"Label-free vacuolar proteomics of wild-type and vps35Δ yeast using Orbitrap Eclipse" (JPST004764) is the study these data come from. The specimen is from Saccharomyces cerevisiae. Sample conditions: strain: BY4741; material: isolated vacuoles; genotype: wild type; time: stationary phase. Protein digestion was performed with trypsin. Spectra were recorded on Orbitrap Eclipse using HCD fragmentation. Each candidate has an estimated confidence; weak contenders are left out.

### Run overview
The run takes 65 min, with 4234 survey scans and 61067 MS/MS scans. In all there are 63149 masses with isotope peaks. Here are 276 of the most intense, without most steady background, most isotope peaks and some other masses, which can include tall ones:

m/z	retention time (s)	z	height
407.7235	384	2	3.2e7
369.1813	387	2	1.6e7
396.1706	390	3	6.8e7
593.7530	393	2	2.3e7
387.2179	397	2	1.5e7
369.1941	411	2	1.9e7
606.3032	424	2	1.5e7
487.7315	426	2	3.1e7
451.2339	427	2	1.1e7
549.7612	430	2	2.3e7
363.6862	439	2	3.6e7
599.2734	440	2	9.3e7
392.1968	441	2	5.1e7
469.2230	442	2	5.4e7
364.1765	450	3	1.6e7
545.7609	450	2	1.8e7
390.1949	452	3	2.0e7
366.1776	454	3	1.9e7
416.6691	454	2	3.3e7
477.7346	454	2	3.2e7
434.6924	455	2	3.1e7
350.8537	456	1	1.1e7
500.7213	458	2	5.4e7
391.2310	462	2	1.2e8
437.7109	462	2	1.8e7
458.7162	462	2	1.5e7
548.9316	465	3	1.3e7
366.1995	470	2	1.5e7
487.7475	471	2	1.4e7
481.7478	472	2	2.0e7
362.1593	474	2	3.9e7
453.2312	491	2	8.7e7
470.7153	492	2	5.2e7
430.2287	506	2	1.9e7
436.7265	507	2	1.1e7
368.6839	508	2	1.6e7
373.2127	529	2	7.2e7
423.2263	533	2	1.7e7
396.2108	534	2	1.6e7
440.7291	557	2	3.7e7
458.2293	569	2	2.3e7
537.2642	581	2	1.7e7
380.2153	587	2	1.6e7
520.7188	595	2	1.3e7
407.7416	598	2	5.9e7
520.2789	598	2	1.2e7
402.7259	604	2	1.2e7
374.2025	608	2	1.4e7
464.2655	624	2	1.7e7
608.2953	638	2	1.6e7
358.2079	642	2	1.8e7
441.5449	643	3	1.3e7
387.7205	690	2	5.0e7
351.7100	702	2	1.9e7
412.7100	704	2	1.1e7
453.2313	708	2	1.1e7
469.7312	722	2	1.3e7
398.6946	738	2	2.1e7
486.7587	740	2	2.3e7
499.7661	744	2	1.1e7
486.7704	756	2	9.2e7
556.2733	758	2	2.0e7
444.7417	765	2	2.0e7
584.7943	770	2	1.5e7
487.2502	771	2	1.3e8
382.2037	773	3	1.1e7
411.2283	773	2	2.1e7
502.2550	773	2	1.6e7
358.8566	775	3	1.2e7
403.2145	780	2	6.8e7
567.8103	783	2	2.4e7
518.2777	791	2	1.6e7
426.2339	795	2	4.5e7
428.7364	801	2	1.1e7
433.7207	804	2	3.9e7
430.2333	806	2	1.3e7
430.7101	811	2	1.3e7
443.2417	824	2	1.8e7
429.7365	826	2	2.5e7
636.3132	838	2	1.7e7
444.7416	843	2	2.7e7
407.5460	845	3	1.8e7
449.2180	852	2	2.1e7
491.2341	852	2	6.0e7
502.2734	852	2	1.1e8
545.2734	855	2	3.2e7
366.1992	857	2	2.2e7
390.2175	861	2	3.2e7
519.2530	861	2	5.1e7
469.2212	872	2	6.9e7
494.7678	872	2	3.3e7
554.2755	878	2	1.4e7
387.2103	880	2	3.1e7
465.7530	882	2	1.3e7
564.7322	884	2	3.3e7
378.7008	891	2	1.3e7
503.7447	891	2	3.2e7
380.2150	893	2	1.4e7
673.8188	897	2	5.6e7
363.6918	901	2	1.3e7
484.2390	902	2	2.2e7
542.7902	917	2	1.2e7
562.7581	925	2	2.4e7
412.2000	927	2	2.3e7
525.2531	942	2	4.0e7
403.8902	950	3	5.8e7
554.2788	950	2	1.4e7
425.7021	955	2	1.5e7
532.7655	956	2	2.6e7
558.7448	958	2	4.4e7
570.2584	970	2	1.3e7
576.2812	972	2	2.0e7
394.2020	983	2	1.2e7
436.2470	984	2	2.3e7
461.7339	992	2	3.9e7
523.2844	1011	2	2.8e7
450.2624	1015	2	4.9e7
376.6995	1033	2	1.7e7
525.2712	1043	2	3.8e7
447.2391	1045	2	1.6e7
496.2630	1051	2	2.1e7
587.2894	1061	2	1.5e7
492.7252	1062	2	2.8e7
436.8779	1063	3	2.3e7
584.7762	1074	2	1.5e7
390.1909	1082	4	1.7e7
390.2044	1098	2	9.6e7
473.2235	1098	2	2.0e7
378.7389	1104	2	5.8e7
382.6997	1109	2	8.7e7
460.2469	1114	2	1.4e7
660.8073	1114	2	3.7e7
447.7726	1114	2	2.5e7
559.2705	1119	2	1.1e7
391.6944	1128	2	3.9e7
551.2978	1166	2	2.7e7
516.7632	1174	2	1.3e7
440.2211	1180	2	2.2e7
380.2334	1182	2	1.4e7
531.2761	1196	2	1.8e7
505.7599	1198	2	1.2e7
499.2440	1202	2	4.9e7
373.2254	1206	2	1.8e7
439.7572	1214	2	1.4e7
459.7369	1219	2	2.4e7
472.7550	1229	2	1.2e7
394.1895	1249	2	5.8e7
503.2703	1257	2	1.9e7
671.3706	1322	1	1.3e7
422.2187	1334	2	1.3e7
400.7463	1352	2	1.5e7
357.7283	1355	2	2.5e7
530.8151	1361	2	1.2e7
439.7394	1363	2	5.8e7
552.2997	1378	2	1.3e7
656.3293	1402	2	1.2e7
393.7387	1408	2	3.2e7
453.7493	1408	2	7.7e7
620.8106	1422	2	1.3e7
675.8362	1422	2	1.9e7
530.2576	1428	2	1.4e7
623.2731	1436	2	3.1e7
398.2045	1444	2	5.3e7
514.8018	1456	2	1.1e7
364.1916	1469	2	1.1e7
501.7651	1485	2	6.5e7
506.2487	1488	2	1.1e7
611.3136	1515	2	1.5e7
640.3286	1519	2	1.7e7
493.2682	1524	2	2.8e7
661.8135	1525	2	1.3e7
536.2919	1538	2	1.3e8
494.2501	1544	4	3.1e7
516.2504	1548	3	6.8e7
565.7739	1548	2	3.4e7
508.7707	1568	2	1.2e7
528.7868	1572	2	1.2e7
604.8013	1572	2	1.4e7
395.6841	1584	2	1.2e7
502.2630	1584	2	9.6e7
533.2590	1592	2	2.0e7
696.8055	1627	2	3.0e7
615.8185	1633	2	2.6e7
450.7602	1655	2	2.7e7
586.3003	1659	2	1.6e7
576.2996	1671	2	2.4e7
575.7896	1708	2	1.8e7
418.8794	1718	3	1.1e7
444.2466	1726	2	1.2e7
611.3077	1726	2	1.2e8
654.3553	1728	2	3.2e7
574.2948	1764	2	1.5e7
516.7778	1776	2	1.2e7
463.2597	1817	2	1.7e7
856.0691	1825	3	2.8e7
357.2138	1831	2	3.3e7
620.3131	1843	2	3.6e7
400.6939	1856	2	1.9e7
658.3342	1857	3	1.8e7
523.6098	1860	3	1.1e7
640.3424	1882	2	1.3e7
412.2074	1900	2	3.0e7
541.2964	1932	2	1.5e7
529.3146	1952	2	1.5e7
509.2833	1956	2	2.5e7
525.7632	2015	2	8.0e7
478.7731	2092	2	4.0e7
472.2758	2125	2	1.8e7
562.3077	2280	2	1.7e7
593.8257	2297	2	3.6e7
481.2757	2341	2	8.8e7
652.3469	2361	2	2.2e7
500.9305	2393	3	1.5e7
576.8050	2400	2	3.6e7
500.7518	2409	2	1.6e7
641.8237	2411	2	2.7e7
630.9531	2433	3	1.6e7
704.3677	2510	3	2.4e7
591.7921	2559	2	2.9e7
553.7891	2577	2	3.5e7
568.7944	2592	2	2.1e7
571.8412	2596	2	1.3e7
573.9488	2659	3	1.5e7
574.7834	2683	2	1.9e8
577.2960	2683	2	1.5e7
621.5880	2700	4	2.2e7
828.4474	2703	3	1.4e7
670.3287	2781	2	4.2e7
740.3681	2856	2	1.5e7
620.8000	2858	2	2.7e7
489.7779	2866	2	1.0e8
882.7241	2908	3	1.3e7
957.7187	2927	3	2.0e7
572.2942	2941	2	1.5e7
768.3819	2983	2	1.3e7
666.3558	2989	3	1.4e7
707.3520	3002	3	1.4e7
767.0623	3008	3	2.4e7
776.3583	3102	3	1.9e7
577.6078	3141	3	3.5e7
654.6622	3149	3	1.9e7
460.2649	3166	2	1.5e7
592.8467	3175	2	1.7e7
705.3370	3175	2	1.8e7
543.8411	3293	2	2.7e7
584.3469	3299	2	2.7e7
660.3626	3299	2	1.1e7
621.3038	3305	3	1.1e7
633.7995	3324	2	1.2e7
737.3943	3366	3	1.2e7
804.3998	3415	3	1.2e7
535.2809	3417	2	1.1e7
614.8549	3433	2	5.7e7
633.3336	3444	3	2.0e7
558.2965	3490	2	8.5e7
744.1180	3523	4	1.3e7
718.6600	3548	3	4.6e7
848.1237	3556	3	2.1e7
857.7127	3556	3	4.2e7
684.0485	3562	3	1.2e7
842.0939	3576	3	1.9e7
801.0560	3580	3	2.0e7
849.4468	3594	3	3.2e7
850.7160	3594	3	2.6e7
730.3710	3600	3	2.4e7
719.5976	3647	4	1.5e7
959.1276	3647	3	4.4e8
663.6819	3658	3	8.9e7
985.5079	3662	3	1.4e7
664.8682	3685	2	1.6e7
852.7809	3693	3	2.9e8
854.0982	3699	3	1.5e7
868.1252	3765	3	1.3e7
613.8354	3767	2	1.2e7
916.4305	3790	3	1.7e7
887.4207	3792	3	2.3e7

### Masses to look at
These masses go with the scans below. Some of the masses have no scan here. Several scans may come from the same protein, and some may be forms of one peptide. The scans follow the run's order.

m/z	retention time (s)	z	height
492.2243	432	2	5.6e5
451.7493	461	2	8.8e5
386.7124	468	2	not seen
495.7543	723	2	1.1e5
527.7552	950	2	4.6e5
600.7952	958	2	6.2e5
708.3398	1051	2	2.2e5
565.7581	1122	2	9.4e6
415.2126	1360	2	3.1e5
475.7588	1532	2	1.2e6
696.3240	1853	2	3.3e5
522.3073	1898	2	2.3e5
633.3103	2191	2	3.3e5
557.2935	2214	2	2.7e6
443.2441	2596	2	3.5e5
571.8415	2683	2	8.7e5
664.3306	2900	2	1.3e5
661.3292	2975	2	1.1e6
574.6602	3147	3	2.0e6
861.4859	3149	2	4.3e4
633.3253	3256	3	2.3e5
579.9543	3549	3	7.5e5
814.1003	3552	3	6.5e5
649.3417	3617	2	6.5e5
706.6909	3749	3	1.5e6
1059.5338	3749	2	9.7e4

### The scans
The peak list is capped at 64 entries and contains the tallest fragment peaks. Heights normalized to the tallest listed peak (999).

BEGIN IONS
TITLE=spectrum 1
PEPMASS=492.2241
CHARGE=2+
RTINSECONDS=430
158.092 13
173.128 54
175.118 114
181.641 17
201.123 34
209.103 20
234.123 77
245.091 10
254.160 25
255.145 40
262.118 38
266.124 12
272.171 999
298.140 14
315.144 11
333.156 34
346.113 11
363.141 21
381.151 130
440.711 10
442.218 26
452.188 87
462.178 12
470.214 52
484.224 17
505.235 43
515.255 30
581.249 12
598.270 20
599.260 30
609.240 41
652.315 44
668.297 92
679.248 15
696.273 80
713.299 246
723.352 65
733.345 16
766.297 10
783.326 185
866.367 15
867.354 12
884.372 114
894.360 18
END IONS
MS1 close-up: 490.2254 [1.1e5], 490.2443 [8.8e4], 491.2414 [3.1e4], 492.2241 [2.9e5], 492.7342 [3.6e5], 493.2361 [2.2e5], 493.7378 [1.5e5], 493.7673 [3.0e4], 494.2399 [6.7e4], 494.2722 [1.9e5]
ID: VTDYNSER
Confidence: 0.99
Source protein: Metal resistance protein YCF1 (YCF1, P39109)
Fragment annotation: 175.118 y1 +R, 505.235 y4 +NSE, 668.297 y5 +Y, 783.326 y6 +D, 884.372 y7 +T, 201.123 b2 +VT, 158.092 y1-NH3, 766.297 y6-NH3, 866.367 y7-H2O, 298.140 b3-H2O, 173.128 a2

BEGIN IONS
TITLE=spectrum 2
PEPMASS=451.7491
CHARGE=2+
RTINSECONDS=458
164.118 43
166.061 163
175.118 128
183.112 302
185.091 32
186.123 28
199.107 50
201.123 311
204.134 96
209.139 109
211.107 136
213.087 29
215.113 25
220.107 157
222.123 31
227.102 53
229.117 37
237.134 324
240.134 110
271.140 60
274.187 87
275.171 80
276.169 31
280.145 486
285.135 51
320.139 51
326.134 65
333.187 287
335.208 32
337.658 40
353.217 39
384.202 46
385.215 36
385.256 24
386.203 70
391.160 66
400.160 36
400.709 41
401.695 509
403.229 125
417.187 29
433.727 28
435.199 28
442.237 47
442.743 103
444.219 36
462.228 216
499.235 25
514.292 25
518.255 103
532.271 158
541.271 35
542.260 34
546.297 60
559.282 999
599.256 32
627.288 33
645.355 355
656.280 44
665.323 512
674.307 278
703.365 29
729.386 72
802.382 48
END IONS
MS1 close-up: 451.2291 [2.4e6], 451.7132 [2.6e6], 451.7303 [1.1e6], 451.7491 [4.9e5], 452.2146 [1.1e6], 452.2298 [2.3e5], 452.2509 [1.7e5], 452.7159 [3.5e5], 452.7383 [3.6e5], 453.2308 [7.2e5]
ID: EKLEEVR
Confidence: 0.98
Source protein: Metal resistance protein YCF1 (YCF1, P39109)
Fragment annotation: 175.118 y1 +R, 274.187 y2 +V, 403.229 y3 +E, 532.271 y4 +E, 645.355 y5 +L, 385.215 y3-H2O, 386.203 y3-NH3, 240.134 b2-H2O, 353.217 b3-H2O, 442.743 prec-H2O^2+
Probable second peptide in the scan: VHFDQAGK, charge 2, m/z 451.23; its peaks: 204.134 y2, 237.134 b2, 275.171 y3, 384.202 b3, 518.255 y5, 627.288 b5, 665.323 y6, 802.382 y7

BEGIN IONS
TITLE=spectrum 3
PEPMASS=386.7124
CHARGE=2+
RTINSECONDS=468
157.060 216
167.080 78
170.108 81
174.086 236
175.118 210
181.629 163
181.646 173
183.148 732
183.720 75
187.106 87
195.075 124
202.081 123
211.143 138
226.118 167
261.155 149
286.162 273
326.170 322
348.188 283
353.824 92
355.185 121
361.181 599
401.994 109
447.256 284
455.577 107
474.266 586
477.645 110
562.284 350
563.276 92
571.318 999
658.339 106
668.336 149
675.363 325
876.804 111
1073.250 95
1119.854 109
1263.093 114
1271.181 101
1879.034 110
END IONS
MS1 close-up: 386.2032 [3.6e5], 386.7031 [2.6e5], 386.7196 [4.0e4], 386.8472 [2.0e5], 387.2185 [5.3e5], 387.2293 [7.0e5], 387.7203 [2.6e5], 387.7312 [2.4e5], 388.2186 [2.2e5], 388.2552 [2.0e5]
ID: PLDVSNK
Confidence: 0.99
Source protein: Protein CBP3, mitochondrial (CBP3, P21560)
Fragment annotation: 261.155 y2 +NK, 348.188 y3 +S, 447.256 y4 +V, 562.284 y5 +D, 675.363 y6 +L, 211.143 b2 +PL, 326.170 b3 +D, 658.339 y6-NH3, 183.148 a2

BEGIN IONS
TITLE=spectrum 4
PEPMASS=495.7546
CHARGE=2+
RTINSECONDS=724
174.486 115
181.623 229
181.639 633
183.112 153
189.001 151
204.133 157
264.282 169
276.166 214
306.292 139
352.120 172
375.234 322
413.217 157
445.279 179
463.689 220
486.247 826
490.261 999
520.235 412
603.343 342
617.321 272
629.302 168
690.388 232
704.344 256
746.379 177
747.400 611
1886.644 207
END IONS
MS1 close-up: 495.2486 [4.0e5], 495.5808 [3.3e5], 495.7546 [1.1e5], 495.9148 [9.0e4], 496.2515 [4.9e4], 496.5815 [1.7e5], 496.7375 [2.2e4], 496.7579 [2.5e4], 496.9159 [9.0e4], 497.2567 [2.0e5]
ID: QNGSLDVTR via the M+1 peak
Confidence: 0.99
Source protein: Non-histone protein 10 (NHP10, Q03435)
Fragment annotation: 276.166 y2 +TR, 375.234 y3 +V, 490.261 y4 +D, 603.343 y5 +L, 747.400 y7 +GS, 486.247 prec-H2O^2+

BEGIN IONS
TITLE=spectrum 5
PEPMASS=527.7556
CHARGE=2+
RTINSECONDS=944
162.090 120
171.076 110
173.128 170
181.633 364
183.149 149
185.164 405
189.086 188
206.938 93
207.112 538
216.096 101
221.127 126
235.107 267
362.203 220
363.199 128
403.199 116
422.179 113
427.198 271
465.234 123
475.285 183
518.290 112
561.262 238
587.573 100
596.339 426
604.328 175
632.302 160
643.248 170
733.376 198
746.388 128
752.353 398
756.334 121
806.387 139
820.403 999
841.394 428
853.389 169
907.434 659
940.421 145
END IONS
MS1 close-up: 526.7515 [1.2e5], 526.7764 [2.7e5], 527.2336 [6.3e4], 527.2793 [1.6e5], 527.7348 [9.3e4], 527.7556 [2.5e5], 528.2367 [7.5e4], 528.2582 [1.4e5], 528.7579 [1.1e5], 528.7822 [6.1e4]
ID: FSSEELSQK
Confidence: 0.99
Source protein: Metal resistance protein YCF1 (YCF1, P39109)
Fragment annotation: 362.203 y3 +SQK, 475.285 y4 +L, 604.328 y5 +E, 733.376 y6 +E, 820.403 y7 +S, 907.434 y8 +S, 235.107 b2 +FS, 207.112 a2

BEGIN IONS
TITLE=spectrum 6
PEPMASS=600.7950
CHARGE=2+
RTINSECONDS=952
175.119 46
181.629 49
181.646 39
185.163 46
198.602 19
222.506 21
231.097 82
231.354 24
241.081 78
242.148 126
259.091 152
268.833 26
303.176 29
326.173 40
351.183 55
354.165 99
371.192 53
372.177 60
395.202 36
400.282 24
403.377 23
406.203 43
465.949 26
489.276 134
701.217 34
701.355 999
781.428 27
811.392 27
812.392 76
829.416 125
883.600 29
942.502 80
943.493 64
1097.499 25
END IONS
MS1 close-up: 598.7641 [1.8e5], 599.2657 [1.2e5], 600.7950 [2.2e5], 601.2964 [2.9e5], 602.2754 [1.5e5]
ID: EELQPDSVQR
Confidence: 0.99
Source protein: Metal resistance protein YCF1 (YCF1, P39109)
Fragment annotation: 175.119 y1 +R, 303.176 y2 +Q, 489.276 y4 +SV, 701.355 y6 +PD, 351.183 y6^2+, 829.416 y7 +Q, 942.502 y8 +L, 259.091 b2 +EE, 372.177 b3 +L, 811.392 y7-H2O, 812.392 y7-NH3, 406.203 y7-H2O^2+, 241.081 b2-H2O, 354.165 b3-H2O, 231.097 a2, 242.148 internal LQ, 371.192 internal ELQ

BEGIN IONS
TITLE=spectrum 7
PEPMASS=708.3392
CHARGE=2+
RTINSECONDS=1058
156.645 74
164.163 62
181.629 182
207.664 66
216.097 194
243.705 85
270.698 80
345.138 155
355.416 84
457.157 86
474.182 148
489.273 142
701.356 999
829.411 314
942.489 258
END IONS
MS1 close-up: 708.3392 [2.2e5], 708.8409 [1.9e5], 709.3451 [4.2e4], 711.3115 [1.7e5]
Against scan 6, the neutral mass is about 215.09 Da heavier. Recurring here: that scan's y4, y6, y7 and y8. Moved by the same mass: that scan's b2 to 474.182 (b4 here).
ID: TNEELQPDSVQR
Confidence: 0.99
Source protein: Metal resistance protein YCF1 (YCF1, P39109)
Fragment annotation: 489.273 y4, 701.356 y6 +PD, 829.411 y7 +Q, 942.489 y8 +L, 216.097 b2 +TN, 345.138 b3 +E, 474.182 b4 +E, 457.157 b4-NH3

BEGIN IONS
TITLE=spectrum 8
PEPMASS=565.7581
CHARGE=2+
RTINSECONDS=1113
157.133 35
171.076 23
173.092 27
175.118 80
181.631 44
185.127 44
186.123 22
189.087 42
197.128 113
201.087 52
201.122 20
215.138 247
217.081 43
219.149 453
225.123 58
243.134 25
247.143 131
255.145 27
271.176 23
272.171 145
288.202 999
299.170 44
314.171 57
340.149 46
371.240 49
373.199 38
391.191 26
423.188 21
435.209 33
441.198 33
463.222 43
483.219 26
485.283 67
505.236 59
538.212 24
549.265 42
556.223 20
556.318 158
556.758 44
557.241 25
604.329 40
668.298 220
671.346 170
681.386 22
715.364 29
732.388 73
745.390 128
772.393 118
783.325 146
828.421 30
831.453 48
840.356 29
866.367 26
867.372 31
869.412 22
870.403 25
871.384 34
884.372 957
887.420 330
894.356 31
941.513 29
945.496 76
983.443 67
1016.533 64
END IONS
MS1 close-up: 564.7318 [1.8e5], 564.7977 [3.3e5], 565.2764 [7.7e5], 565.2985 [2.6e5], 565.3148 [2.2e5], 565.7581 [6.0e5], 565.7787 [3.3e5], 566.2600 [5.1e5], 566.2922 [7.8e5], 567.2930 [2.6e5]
Against scan 1, the neutral mass is about 147.07 Da heavier. The peaks in common include scan 1's y1, y4, y5, y6 and y7.
ID: FVTDYNSER
Confidence: 0.99
Source protein: Metal resistance protein YCF1 (YCF1, P39109)
Fragment annotation: 175.118 y1 +R, 391.191 y3 +SE, 505.236 y4 +N, 668.298 y5 +Y, 783.325 y6 +D, 884.372 y7 +T, 983.443 y8 +V, 247.143 b2 +FV, 463.222 b4 +TD, 866.367 y7-H2O, 483.219 y8-H2O^2+, 219.149 a2, 556.758 prec-H2O^2+, 557.241 prec-NH3^2+

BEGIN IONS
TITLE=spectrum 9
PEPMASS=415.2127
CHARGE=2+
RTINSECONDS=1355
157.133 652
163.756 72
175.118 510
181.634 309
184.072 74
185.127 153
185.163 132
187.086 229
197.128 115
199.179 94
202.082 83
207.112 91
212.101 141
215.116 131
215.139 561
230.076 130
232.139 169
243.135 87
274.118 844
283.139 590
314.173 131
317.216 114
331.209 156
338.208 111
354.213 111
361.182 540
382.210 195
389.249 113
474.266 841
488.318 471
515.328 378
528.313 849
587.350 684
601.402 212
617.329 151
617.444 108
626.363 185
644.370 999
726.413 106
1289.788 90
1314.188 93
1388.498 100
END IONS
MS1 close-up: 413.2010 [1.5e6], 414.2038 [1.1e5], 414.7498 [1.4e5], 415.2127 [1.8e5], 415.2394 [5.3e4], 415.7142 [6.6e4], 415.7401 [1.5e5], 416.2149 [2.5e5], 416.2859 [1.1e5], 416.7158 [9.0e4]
ID: unassigned

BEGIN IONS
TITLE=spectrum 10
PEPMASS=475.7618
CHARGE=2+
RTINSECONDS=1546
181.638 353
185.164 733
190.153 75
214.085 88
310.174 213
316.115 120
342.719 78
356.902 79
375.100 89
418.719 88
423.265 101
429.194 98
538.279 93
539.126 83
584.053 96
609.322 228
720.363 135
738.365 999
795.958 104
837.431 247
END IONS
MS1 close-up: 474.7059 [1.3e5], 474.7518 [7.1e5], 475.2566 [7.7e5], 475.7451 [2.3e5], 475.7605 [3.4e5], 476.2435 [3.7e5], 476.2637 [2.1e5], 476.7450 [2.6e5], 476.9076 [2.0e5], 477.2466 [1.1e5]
ID: LVEADLYK
Confidence: 0.99
Source protein: Metal resistance protein YCF1 (YCF1, P39109)
Fragment annotation: 310.174 y2 +YK, 538.279 y4 +DL, 609.322 y5 +A, 738.365 y6 +E, 837.431 y7 +V, 185.164 a2, 316.115 internal EAD, 429.194 internal EADL

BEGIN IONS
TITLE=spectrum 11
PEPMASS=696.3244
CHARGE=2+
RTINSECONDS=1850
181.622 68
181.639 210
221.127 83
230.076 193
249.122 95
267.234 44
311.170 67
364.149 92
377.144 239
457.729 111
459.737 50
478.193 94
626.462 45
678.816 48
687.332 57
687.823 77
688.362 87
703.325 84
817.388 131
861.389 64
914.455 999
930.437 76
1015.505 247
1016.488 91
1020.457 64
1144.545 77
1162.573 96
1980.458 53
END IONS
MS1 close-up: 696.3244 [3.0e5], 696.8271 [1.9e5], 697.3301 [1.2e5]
ID: NDFTPEEEAAIR
Confidence: 0.85
Source protein: Suppressor of kinetochore protein 1 (SKP1, P52286)
Fragment annotation: 688.362 y6, 914.455 y8 +PE, 457.729 y8^2+, 1015.505 y9 +T, 1162.573 y10 +F, 230.076 b2 +ND, 377.144 b3 +F, 478.193 b4 +T, 221.127 internal FT-CO, 249.122 internal FT, 364.149 internal DFT

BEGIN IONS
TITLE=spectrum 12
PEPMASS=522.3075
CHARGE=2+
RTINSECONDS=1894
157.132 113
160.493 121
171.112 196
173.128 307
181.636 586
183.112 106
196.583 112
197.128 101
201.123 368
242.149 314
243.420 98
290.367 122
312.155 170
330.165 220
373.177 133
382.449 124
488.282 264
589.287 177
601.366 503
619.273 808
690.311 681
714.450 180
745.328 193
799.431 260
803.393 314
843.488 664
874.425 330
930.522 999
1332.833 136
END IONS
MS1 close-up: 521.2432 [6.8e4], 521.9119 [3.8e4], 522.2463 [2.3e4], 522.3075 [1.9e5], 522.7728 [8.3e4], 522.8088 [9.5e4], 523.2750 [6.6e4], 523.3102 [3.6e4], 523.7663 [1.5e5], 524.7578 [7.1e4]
ID: ISEILNNIK
Confidence: 0.99
Source protein: Metal resistance protein YCF1 (YCF1, P39109)
Fragment annotation: 488.282 y4, 601.366 y5 +L, 714.450 y6 +I, 843.488 y7 +E, 930.522 y8 +S, 201.123 b2 +IS, 330.165 b3 +E, 183.112 b2-H2O, 312.155 b3-H2O, 173.128 a2

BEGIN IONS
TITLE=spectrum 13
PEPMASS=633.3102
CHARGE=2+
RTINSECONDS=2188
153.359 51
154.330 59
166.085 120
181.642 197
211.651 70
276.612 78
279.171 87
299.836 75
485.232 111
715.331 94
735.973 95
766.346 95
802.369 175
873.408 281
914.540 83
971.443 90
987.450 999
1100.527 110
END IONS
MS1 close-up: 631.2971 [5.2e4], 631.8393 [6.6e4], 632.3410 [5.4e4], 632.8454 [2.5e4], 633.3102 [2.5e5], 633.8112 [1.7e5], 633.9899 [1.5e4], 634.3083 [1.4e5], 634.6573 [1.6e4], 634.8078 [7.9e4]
ID: KPNPYDSANIF
Confidence: 0.99
Source protein: Metal resistance protein YCF1 (YCF1, P39109)
Fragment annotation: 166.085 y1 +F, 279.171 y2 +I, 715.331 b6, 802.369 b7 +S, 873.408 b8 +A, 987.450 b9 +N, 1100.527 b10 +I

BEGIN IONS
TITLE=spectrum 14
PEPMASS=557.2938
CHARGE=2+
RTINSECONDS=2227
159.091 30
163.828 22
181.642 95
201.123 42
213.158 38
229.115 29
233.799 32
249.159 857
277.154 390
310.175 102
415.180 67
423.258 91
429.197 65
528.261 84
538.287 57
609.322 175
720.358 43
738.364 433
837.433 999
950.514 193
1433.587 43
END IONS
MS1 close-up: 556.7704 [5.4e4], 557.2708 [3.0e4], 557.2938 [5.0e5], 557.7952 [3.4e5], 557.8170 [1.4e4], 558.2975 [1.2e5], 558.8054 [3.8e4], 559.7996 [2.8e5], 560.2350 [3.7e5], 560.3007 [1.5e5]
Against scan 10, the neutral mass is about 163.06 Da heavier. Recurring here: scan 10's y2, y4, y5, y6 and y7.
ID: YLVEADLYK
Confidence: 0.99
Source protein: Metal resistance protein YCF1 (YCF1, P39109)
Fragment annotation: 310.175 y2 +YK, 423.258 y3 +L, 538.287 y4 +D, 609.322 y5 +A, 738.364 y6 +E, 837.433 y7 +V, 950.514 y8 +L, 277.154 b2 +YL, 720.358 y6-H2O, 249.159 a2, 201.123 internal VE-CO, 213.158 internal LV, 229.115 internal VE, 415.180 internal VEAD, 429.197 internal EADL

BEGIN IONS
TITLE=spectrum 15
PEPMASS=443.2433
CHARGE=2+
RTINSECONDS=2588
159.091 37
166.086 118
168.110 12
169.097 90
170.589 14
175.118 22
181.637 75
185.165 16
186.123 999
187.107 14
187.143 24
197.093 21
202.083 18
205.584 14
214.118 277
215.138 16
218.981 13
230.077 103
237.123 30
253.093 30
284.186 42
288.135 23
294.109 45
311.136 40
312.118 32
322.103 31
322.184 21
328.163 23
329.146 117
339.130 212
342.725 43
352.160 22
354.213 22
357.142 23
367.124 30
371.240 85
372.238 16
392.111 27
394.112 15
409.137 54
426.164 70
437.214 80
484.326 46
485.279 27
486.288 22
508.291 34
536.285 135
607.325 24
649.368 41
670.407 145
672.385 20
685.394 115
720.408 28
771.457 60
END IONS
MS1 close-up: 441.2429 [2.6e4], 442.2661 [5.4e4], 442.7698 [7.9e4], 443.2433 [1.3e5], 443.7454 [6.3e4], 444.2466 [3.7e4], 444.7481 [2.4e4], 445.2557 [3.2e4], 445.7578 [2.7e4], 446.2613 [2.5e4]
ID: AIHDVLAF
Confidence: 0.75
Source protein: Metal resistance protein YCF1 (YCF1, P39109), if the peptide is right
Fragment annotation: 166.086 y1 +F, 237.123 y2 +A, 322.184 b3 +AIH, 437.214 b4 +D, 536.285 b5 +V, 649.368 b6 +L, 720.408 b7 +A, 508.291 a5

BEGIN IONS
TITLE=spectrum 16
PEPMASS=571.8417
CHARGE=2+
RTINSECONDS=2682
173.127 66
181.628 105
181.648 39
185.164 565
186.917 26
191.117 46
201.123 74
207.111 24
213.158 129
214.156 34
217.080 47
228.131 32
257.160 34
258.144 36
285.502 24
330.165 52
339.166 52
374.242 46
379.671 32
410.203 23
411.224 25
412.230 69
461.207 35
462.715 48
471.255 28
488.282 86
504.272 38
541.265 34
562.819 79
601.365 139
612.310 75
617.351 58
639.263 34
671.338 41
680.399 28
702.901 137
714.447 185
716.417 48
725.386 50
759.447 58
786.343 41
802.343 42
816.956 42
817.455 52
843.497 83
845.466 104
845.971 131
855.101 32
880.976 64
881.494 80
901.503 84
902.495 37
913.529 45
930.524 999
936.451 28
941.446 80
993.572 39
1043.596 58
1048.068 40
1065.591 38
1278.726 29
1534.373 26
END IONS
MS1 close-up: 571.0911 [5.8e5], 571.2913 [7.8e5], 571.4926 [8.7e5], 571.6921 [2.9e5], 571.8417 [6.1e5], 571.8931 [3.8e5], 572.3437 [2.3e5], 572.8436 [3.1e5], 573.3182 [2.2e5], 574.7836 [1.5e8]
Relative to scan 12, the neutral mass is about 99.07 Da heavier. Shared peaks include that scan's y4, y5, y6, y7 and y8.
ID: VISEILNNIK
Confidence: 0.99
Source protein: Metal resistance protein YCF1 (YCF1, P39109)
Fragment annotation: 374.242 y3 +NIK, 488.282 y4 +N, 601.365 y5 +L, 714.447 y6 +I, 843.497 y7 +E, 930.524 y8 +S, 1043.596 y9 +I, 213.158 b2 +VI, 471.255 y4-NH3, 411.224 b4-H2O, 185.164 a2, 173.127 internal IS-CO, 201.123 internal IS, 217.080 internal SE, 330.165 internal ISE

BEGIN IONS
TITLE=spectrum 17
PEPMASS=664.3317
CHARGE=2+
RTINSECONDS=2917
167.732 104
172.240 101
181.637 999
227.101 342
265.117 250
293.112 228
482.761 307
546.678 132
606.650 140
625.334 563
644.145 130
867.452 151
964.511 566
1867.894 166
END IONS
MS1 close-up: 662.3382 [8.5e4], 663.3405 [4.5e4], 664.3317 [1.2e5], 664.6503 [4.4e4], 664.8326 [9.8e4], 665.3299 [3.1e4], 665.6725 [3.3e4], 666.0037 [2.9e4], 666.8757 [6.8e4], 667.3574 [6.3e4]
ID: EYAPEIPYFAK
Confidence: 0.90
Source protein: Phosphoglucomutase 1 (PGM1, P33401)
Fragment annotation: 625.334 y5, 867.452 y7 +EI, 964.511 y8 +P, 482.761 y8^2+, 293.112 b2 +EY, 265.117 a2, 227.101 internal PE

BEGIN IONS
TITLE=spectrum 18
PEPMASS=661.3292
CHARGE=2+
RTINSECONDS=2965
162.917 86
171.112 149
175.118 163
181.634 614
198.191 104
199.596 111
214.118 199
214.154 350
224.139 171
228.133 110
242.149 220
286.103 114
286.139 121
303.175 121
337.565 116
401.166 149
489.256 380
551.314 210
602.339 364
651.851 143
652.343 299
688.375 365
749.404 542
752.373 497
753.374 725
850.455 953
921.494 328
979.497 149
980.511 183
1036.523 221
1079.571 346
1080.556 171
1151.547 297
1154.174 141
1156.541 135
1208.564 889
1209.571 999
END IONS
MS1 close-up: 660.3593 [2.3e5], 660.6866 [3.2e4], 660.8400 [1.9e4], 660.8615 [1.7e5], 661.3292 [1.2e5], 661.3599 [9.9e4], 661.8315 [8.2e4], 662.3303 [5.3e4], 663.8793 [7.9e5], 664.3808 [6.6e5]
ID: IGDDATFLWQR
Confidence: 0.99
Source protein: Metal resistance protein YCF1 (YCF1, P39109)
Fragment annotation: 175.118 y1 +R, 303.175 y2 +Q, 489.256 y3 +W, 602.339 y4 +L, 749.404 y5 +F, 850.455 y6 +T, 921.494 y7 +A, 1036.523 y8 +D, 1151.547 y9 +D, 1208.564 y10 +G, 171.112 b2 +IG, 286.139 b3 +D, 401.166 b4 +D, 1209.571 y10 M+1

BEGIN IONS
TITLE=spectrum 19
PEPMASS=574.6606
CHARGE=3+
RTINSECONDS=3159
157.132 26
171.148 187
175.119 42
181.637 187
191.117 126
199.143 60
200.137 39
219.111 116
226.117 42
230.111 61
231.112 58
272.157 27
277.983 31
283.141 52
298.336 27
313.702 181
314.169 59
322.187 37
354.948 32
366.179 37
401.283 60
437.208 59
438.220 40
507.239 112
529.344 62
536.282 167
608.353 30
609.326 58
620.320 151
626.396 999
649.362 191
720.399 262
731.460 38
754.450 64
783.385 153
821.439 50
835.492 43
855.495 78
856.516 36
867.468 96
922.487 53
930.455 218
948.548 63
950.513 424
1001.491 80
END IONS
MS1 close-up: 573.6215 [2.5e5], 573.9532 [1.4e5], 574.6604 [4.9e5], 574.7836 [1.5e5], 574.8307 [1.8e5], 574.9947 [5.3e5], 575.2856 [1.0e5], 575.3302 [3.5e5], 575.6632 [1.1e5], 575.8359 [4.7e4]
ID: AIHDVLAFTQPQLLR
Confidence: 0.99
Source protein: Metal resistance protein YCF1 (YCF1, P39109)
Fragment annotation: 175.119 y1 +R, 401.283 y3 +LL, 529.344 y4 +Q, 626.396 y5 +P, 313.702 y5^2+, 754.450 y6 +Q, 855.495 y7 +T, 322.187 b3 +AIH, 437.208 b4 +D, 219.111 b4^2+, 536.282 b5 +V, 649.362 b6 +L, 720.399 b7 +A, 867.468 b8 +F, 950.513 b9-H2O, 157.132 a2, 226.117 internal QP, 230.111 internal TQ
Probable second peptide in the scan: FAFYLGDTSK, charge 2, m/z 574.78; its peaks: 366.179 b3, 507.239 y5, 620.320 y6, 783.385 y7, 930.455 y8, 1001.491 y9

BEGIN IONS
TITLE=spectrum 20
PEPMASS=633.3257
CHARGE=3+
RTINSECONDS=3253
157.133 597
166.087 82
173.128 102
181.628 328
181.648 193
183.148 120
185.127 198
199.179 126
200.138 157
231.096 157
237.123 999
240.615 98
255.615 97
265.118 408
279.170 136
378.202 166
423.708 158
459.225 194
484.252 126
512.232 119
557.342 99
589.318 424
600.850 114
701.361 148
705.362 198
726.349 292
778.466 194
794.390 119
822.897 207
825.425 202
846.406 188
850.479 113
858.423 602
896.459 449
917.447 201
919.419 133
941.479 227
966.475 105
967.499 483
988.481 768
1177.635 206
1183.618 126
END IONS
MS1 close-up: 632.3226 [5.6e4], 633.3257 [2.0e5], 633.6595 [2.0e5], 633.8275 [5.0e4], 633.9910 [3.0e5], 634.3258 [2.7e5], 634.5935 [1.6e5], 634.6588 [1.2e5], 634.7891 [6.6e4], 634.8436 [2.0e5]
ID: TYLLDDPLAAVDEHVAR
Confidence: 0.90
Source protein: Metal resistance protein YCF1 (YCF1, P39109)
Fragment annotation: 726.349 y6, 825.425 y7 +V, 896.459 y8 +A, 967.499 y9 +A, 484.252 y9^2+, 1177.635 y11 +PL, 589.318 y11^2+, 265.118 b2 +TY, 378.202 b3 +L, 237.123 a2

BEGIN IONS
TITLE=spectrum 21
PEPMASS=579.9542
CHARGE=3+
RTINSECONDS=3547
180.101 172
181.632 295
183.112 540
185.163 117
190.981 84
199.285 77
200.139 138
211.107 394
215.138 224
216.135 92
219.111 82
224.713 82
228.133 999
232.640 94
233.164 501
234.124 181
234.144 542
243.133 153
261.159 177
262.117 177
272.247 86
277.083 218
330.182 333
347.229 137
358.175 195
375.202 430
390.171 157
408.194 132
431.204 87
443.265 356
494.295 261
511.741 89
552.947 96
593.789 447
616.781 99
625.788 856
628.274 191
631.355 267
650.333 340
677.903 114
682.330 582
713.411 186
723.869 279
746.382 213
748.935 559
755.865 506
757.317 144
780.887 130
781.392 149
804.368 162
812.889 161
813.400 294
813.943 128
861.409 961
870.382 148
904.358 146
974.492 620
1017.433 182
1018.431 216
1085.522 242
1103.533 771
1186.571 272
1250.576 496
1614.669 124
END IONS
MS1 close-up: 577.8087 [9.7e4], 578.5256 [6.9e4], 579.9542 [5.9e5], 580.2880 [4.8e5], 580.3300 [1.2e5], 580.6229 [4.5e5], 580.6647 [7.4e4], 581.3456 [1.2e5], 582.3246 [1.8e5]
ID: LNFLM(+15.99)EIDDHFISK
Confidence: 0.99
Source protein: Myosin tail region-interacting protein MTI1 (BBC1, P47068)
Fragment annotation: 234.144 y2 +SK, 347.229 y3 +I, 494.295 y4 +F, 631.355 y5 +H, 746.382 y6 +D, 861.409 y7 +D, 431.204 y7^2+, 974.492 y8 +I, 1103.533 y9 +E, 1250.576 y10 +M(+15.99), 625.788 y10^2+, 682.330 y11^2+ +L, 755.865 y12^2+ +F, 812.889 y13^2+ +N, 228.133 b2 +LN, 375.202 b3 +F, 216.135 y2-H2O, 1085.522 y9-H2O, 1186.571 y10-CH4SO, 593.789 y10-CH4SO^2+, 616.781 y10-H2O^2+, 650.333 y11-CH4SO^2+, 723.869 y12-CH4SO^2+, 780.887 y13-CH4SO^2+, 804.368 y13-NH3^2+, 211.107 b2-NH3, 358.175 b3-NH3, 200.139 a2, 215.138 internal EI-CO, 233.164 internal FL-CO, 234.124 internal NF-CO, 243.133 internal EI, 261.159 internal FL, 262.117 internal NF, 277.083 internal M(+15.99)E, 390.171 internal LM(+15.99)E, 408.194 internal FLM(+15.99), 781.392 y13-CH4SO^2+ M+1

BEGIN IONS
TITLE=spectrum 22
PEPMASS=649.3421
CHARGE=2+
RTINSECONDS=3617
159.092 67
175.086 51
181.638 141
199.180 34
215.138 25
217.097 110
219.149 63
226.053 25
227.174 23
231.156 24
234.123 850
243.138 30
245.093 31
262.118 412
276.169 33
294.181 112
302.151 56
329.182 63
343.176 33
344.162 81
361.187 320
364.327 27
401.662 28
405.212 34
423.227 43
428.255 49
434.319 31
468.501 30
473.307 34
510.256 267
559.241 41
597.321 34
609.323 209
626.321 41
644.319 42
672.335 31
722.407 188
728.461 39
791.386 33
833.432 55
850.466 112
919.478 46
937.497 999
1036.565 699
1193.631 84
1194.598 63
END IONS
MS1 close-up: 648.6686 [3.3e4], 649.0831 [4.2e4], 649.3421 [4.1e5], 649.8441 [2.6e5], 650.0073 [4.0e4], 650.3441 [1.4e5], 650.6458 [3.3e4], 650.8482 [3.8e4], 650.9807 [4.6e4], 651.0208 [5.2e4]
ID: NFVSQIVSEFK
Confidence: 0.99
Source protein: Myosin tail region-interacting protein MTI1 (BBC1, P47068)
Fragment annotation: 294.181 y2 +FK, 423.227 y3 +E, 510.256 y4 +S, 609.323 y5 +V, 722.407 y6 +I, 850.466 y7 +Q, 937.497 y8 +S, 1036.565 y9 +V, 262.118 b2 +NF, 361.187 b3 +V, 276.169 y2-H2O, 405.212 y3-H2O, 833.432 y7-NH3, 245.093 b2-NH3, 343.176 b3-H2O, 344.162 b3-NH3, 672.335 b6-NH3, 234.123 a2, 329.182 internal SQI

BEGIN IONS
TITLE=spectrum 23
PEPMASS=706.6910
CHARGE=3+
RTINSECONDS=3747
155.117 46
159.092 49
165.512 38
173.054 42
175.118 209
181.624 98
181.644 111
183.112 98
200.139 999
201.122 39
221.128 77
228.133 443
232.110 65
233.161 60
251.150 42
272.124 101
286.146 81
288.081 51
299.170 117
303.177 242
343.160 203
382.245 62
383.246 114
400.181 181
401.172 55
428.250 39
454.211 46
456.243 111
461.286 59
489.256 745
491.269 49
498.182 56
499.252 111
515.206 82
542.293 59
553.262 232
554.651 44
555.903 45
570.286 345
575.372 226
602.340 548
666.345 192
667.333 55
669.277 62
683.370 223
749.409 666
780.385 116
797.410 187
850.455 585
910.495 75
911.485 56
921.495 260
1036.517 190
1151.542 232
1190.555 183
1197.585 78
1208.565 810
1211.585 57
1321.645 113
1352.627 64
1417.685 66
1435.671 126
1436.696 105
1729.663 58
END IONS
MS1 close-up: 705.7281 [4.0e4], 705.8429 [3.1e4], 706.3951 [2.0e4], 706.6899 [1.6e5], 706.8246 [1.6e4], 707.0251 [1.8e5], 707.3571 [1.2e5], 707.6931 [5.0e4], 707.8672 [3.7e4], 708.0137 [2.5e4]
Compared with scan 18, this peptide measures about 796.41 Da heavier. Recurring here: scan 18's y3, y4, y5, y6, y7, y8, y9 and y10.
ID: NIGDVAINIGDDATFLWQR
Confidence: 0.99
Source protein: Metal resistance protein YCF1 (YCF1, P39109)
Fragment annotation: 175.118 y1 +R, 303.177 y2 +Q, 489.256 y3 +W, 602.340 y4 +L, 749.409 y5 +F, 850.455 y6 +T, 921.495 y7 +A, 1036.517 y8 +D, 1151.542 y9 +D, 1208.565 y10 +G, 1321.645 y11 +I, 228.133 b2 +NI, 400.181 b4 +GD, 499.252 b5 +V, 570.286 b6 +A, 683.370 b7 +I, 797.410 b8 +N, 910.495 b9 +I, 1190.555 y10-H2O, 1417.685 y12-H2O, 553.262 b6-NH3, 666.345 b7-NH3, 780.385 b8-NH3, 1352.627 b14-NH3, 200.139 a2, 542.293 a6, 173.054 internal GD, 272.124 internal GDV, 288.081 internal GDD, 299.170 internal AIN, 343.160 internal GDVA, 159.092 imm W

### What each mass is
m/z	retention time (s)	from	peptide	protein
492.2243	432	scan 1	VTDYNSER	YCF1
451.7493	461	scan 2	EKLEEVR	YCF1
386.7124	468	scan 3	PLDVSNK	CBP3
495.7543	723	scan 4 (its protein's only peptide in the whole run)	QNGSLDVTR via the M+1 peak	NHP10 (rests on one peptide)
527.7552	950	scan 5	FSSEELSQK	YCF1
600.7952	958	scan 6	EELQPDSVQR	YCF1
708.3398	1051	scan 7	TNEELQPDSVQR	YCF1
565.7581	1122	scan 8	FVTDYNSER	YCF1
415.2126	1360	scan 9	no label	-
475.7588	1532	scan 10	LVEADLYK	YCF1
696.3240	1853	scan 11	NDFTPEEEAAIR	SKP1
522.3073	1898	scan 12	ISEILNNIK	YCF1
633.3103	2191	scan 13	KPNPYDSANIF	YCF1
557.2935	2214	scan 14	YLVEADLYK	YCF1
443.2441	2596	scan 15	AIHDVLAF (uncertain)	YCF1, if the peptide is right
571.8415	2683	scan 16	VISEILNNIK	YCF1
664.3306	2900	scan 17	EYAPEIPYFAK	PGM1
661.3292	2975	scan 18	IGDDATFLWQR	YCF1
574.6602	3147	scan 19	AIHDVLAFTQPQLLR	YCF1
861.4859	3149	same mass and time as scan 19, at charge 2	AIHDVLAFTQPQLLR	YCF1
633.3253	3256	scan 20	TYLLDDPLAAVDEHVAR	YCF1
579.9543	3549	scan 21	LNFLM(+15.99)EIDDHFISK	BBC1
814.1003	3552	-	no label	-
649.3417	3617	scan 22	NFVSQIVSEFK	BBC1
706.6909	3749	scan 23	NIGDVAINIGDDATFLWQR	YCF1
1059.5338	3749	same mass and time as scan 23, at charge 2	NIGDVAINIGDDATFLWQR	YCF1

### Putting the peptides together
- Scans 1, 2, 5, 6, 7, 8, 10, 12, 13, 14, 16, 18, 19, 20 and 23: 15 peptides of Metal resistance protein YCF1 (YCF1, P39109). These scans cover residues 208-218, 237-245, 250-258, 295-309, 314-322, 486-495, 508-514, 603-614, 620-638 and 773-789 of its 1515 residues. Scan 15 may belong here too.
- Scans 21 and 22: 2 peptides of Myosin tail region-interacting protein MTI1 (BBC1, P47068). These scans cover residues 930-943 and 1025-1035 of its 1157 residues.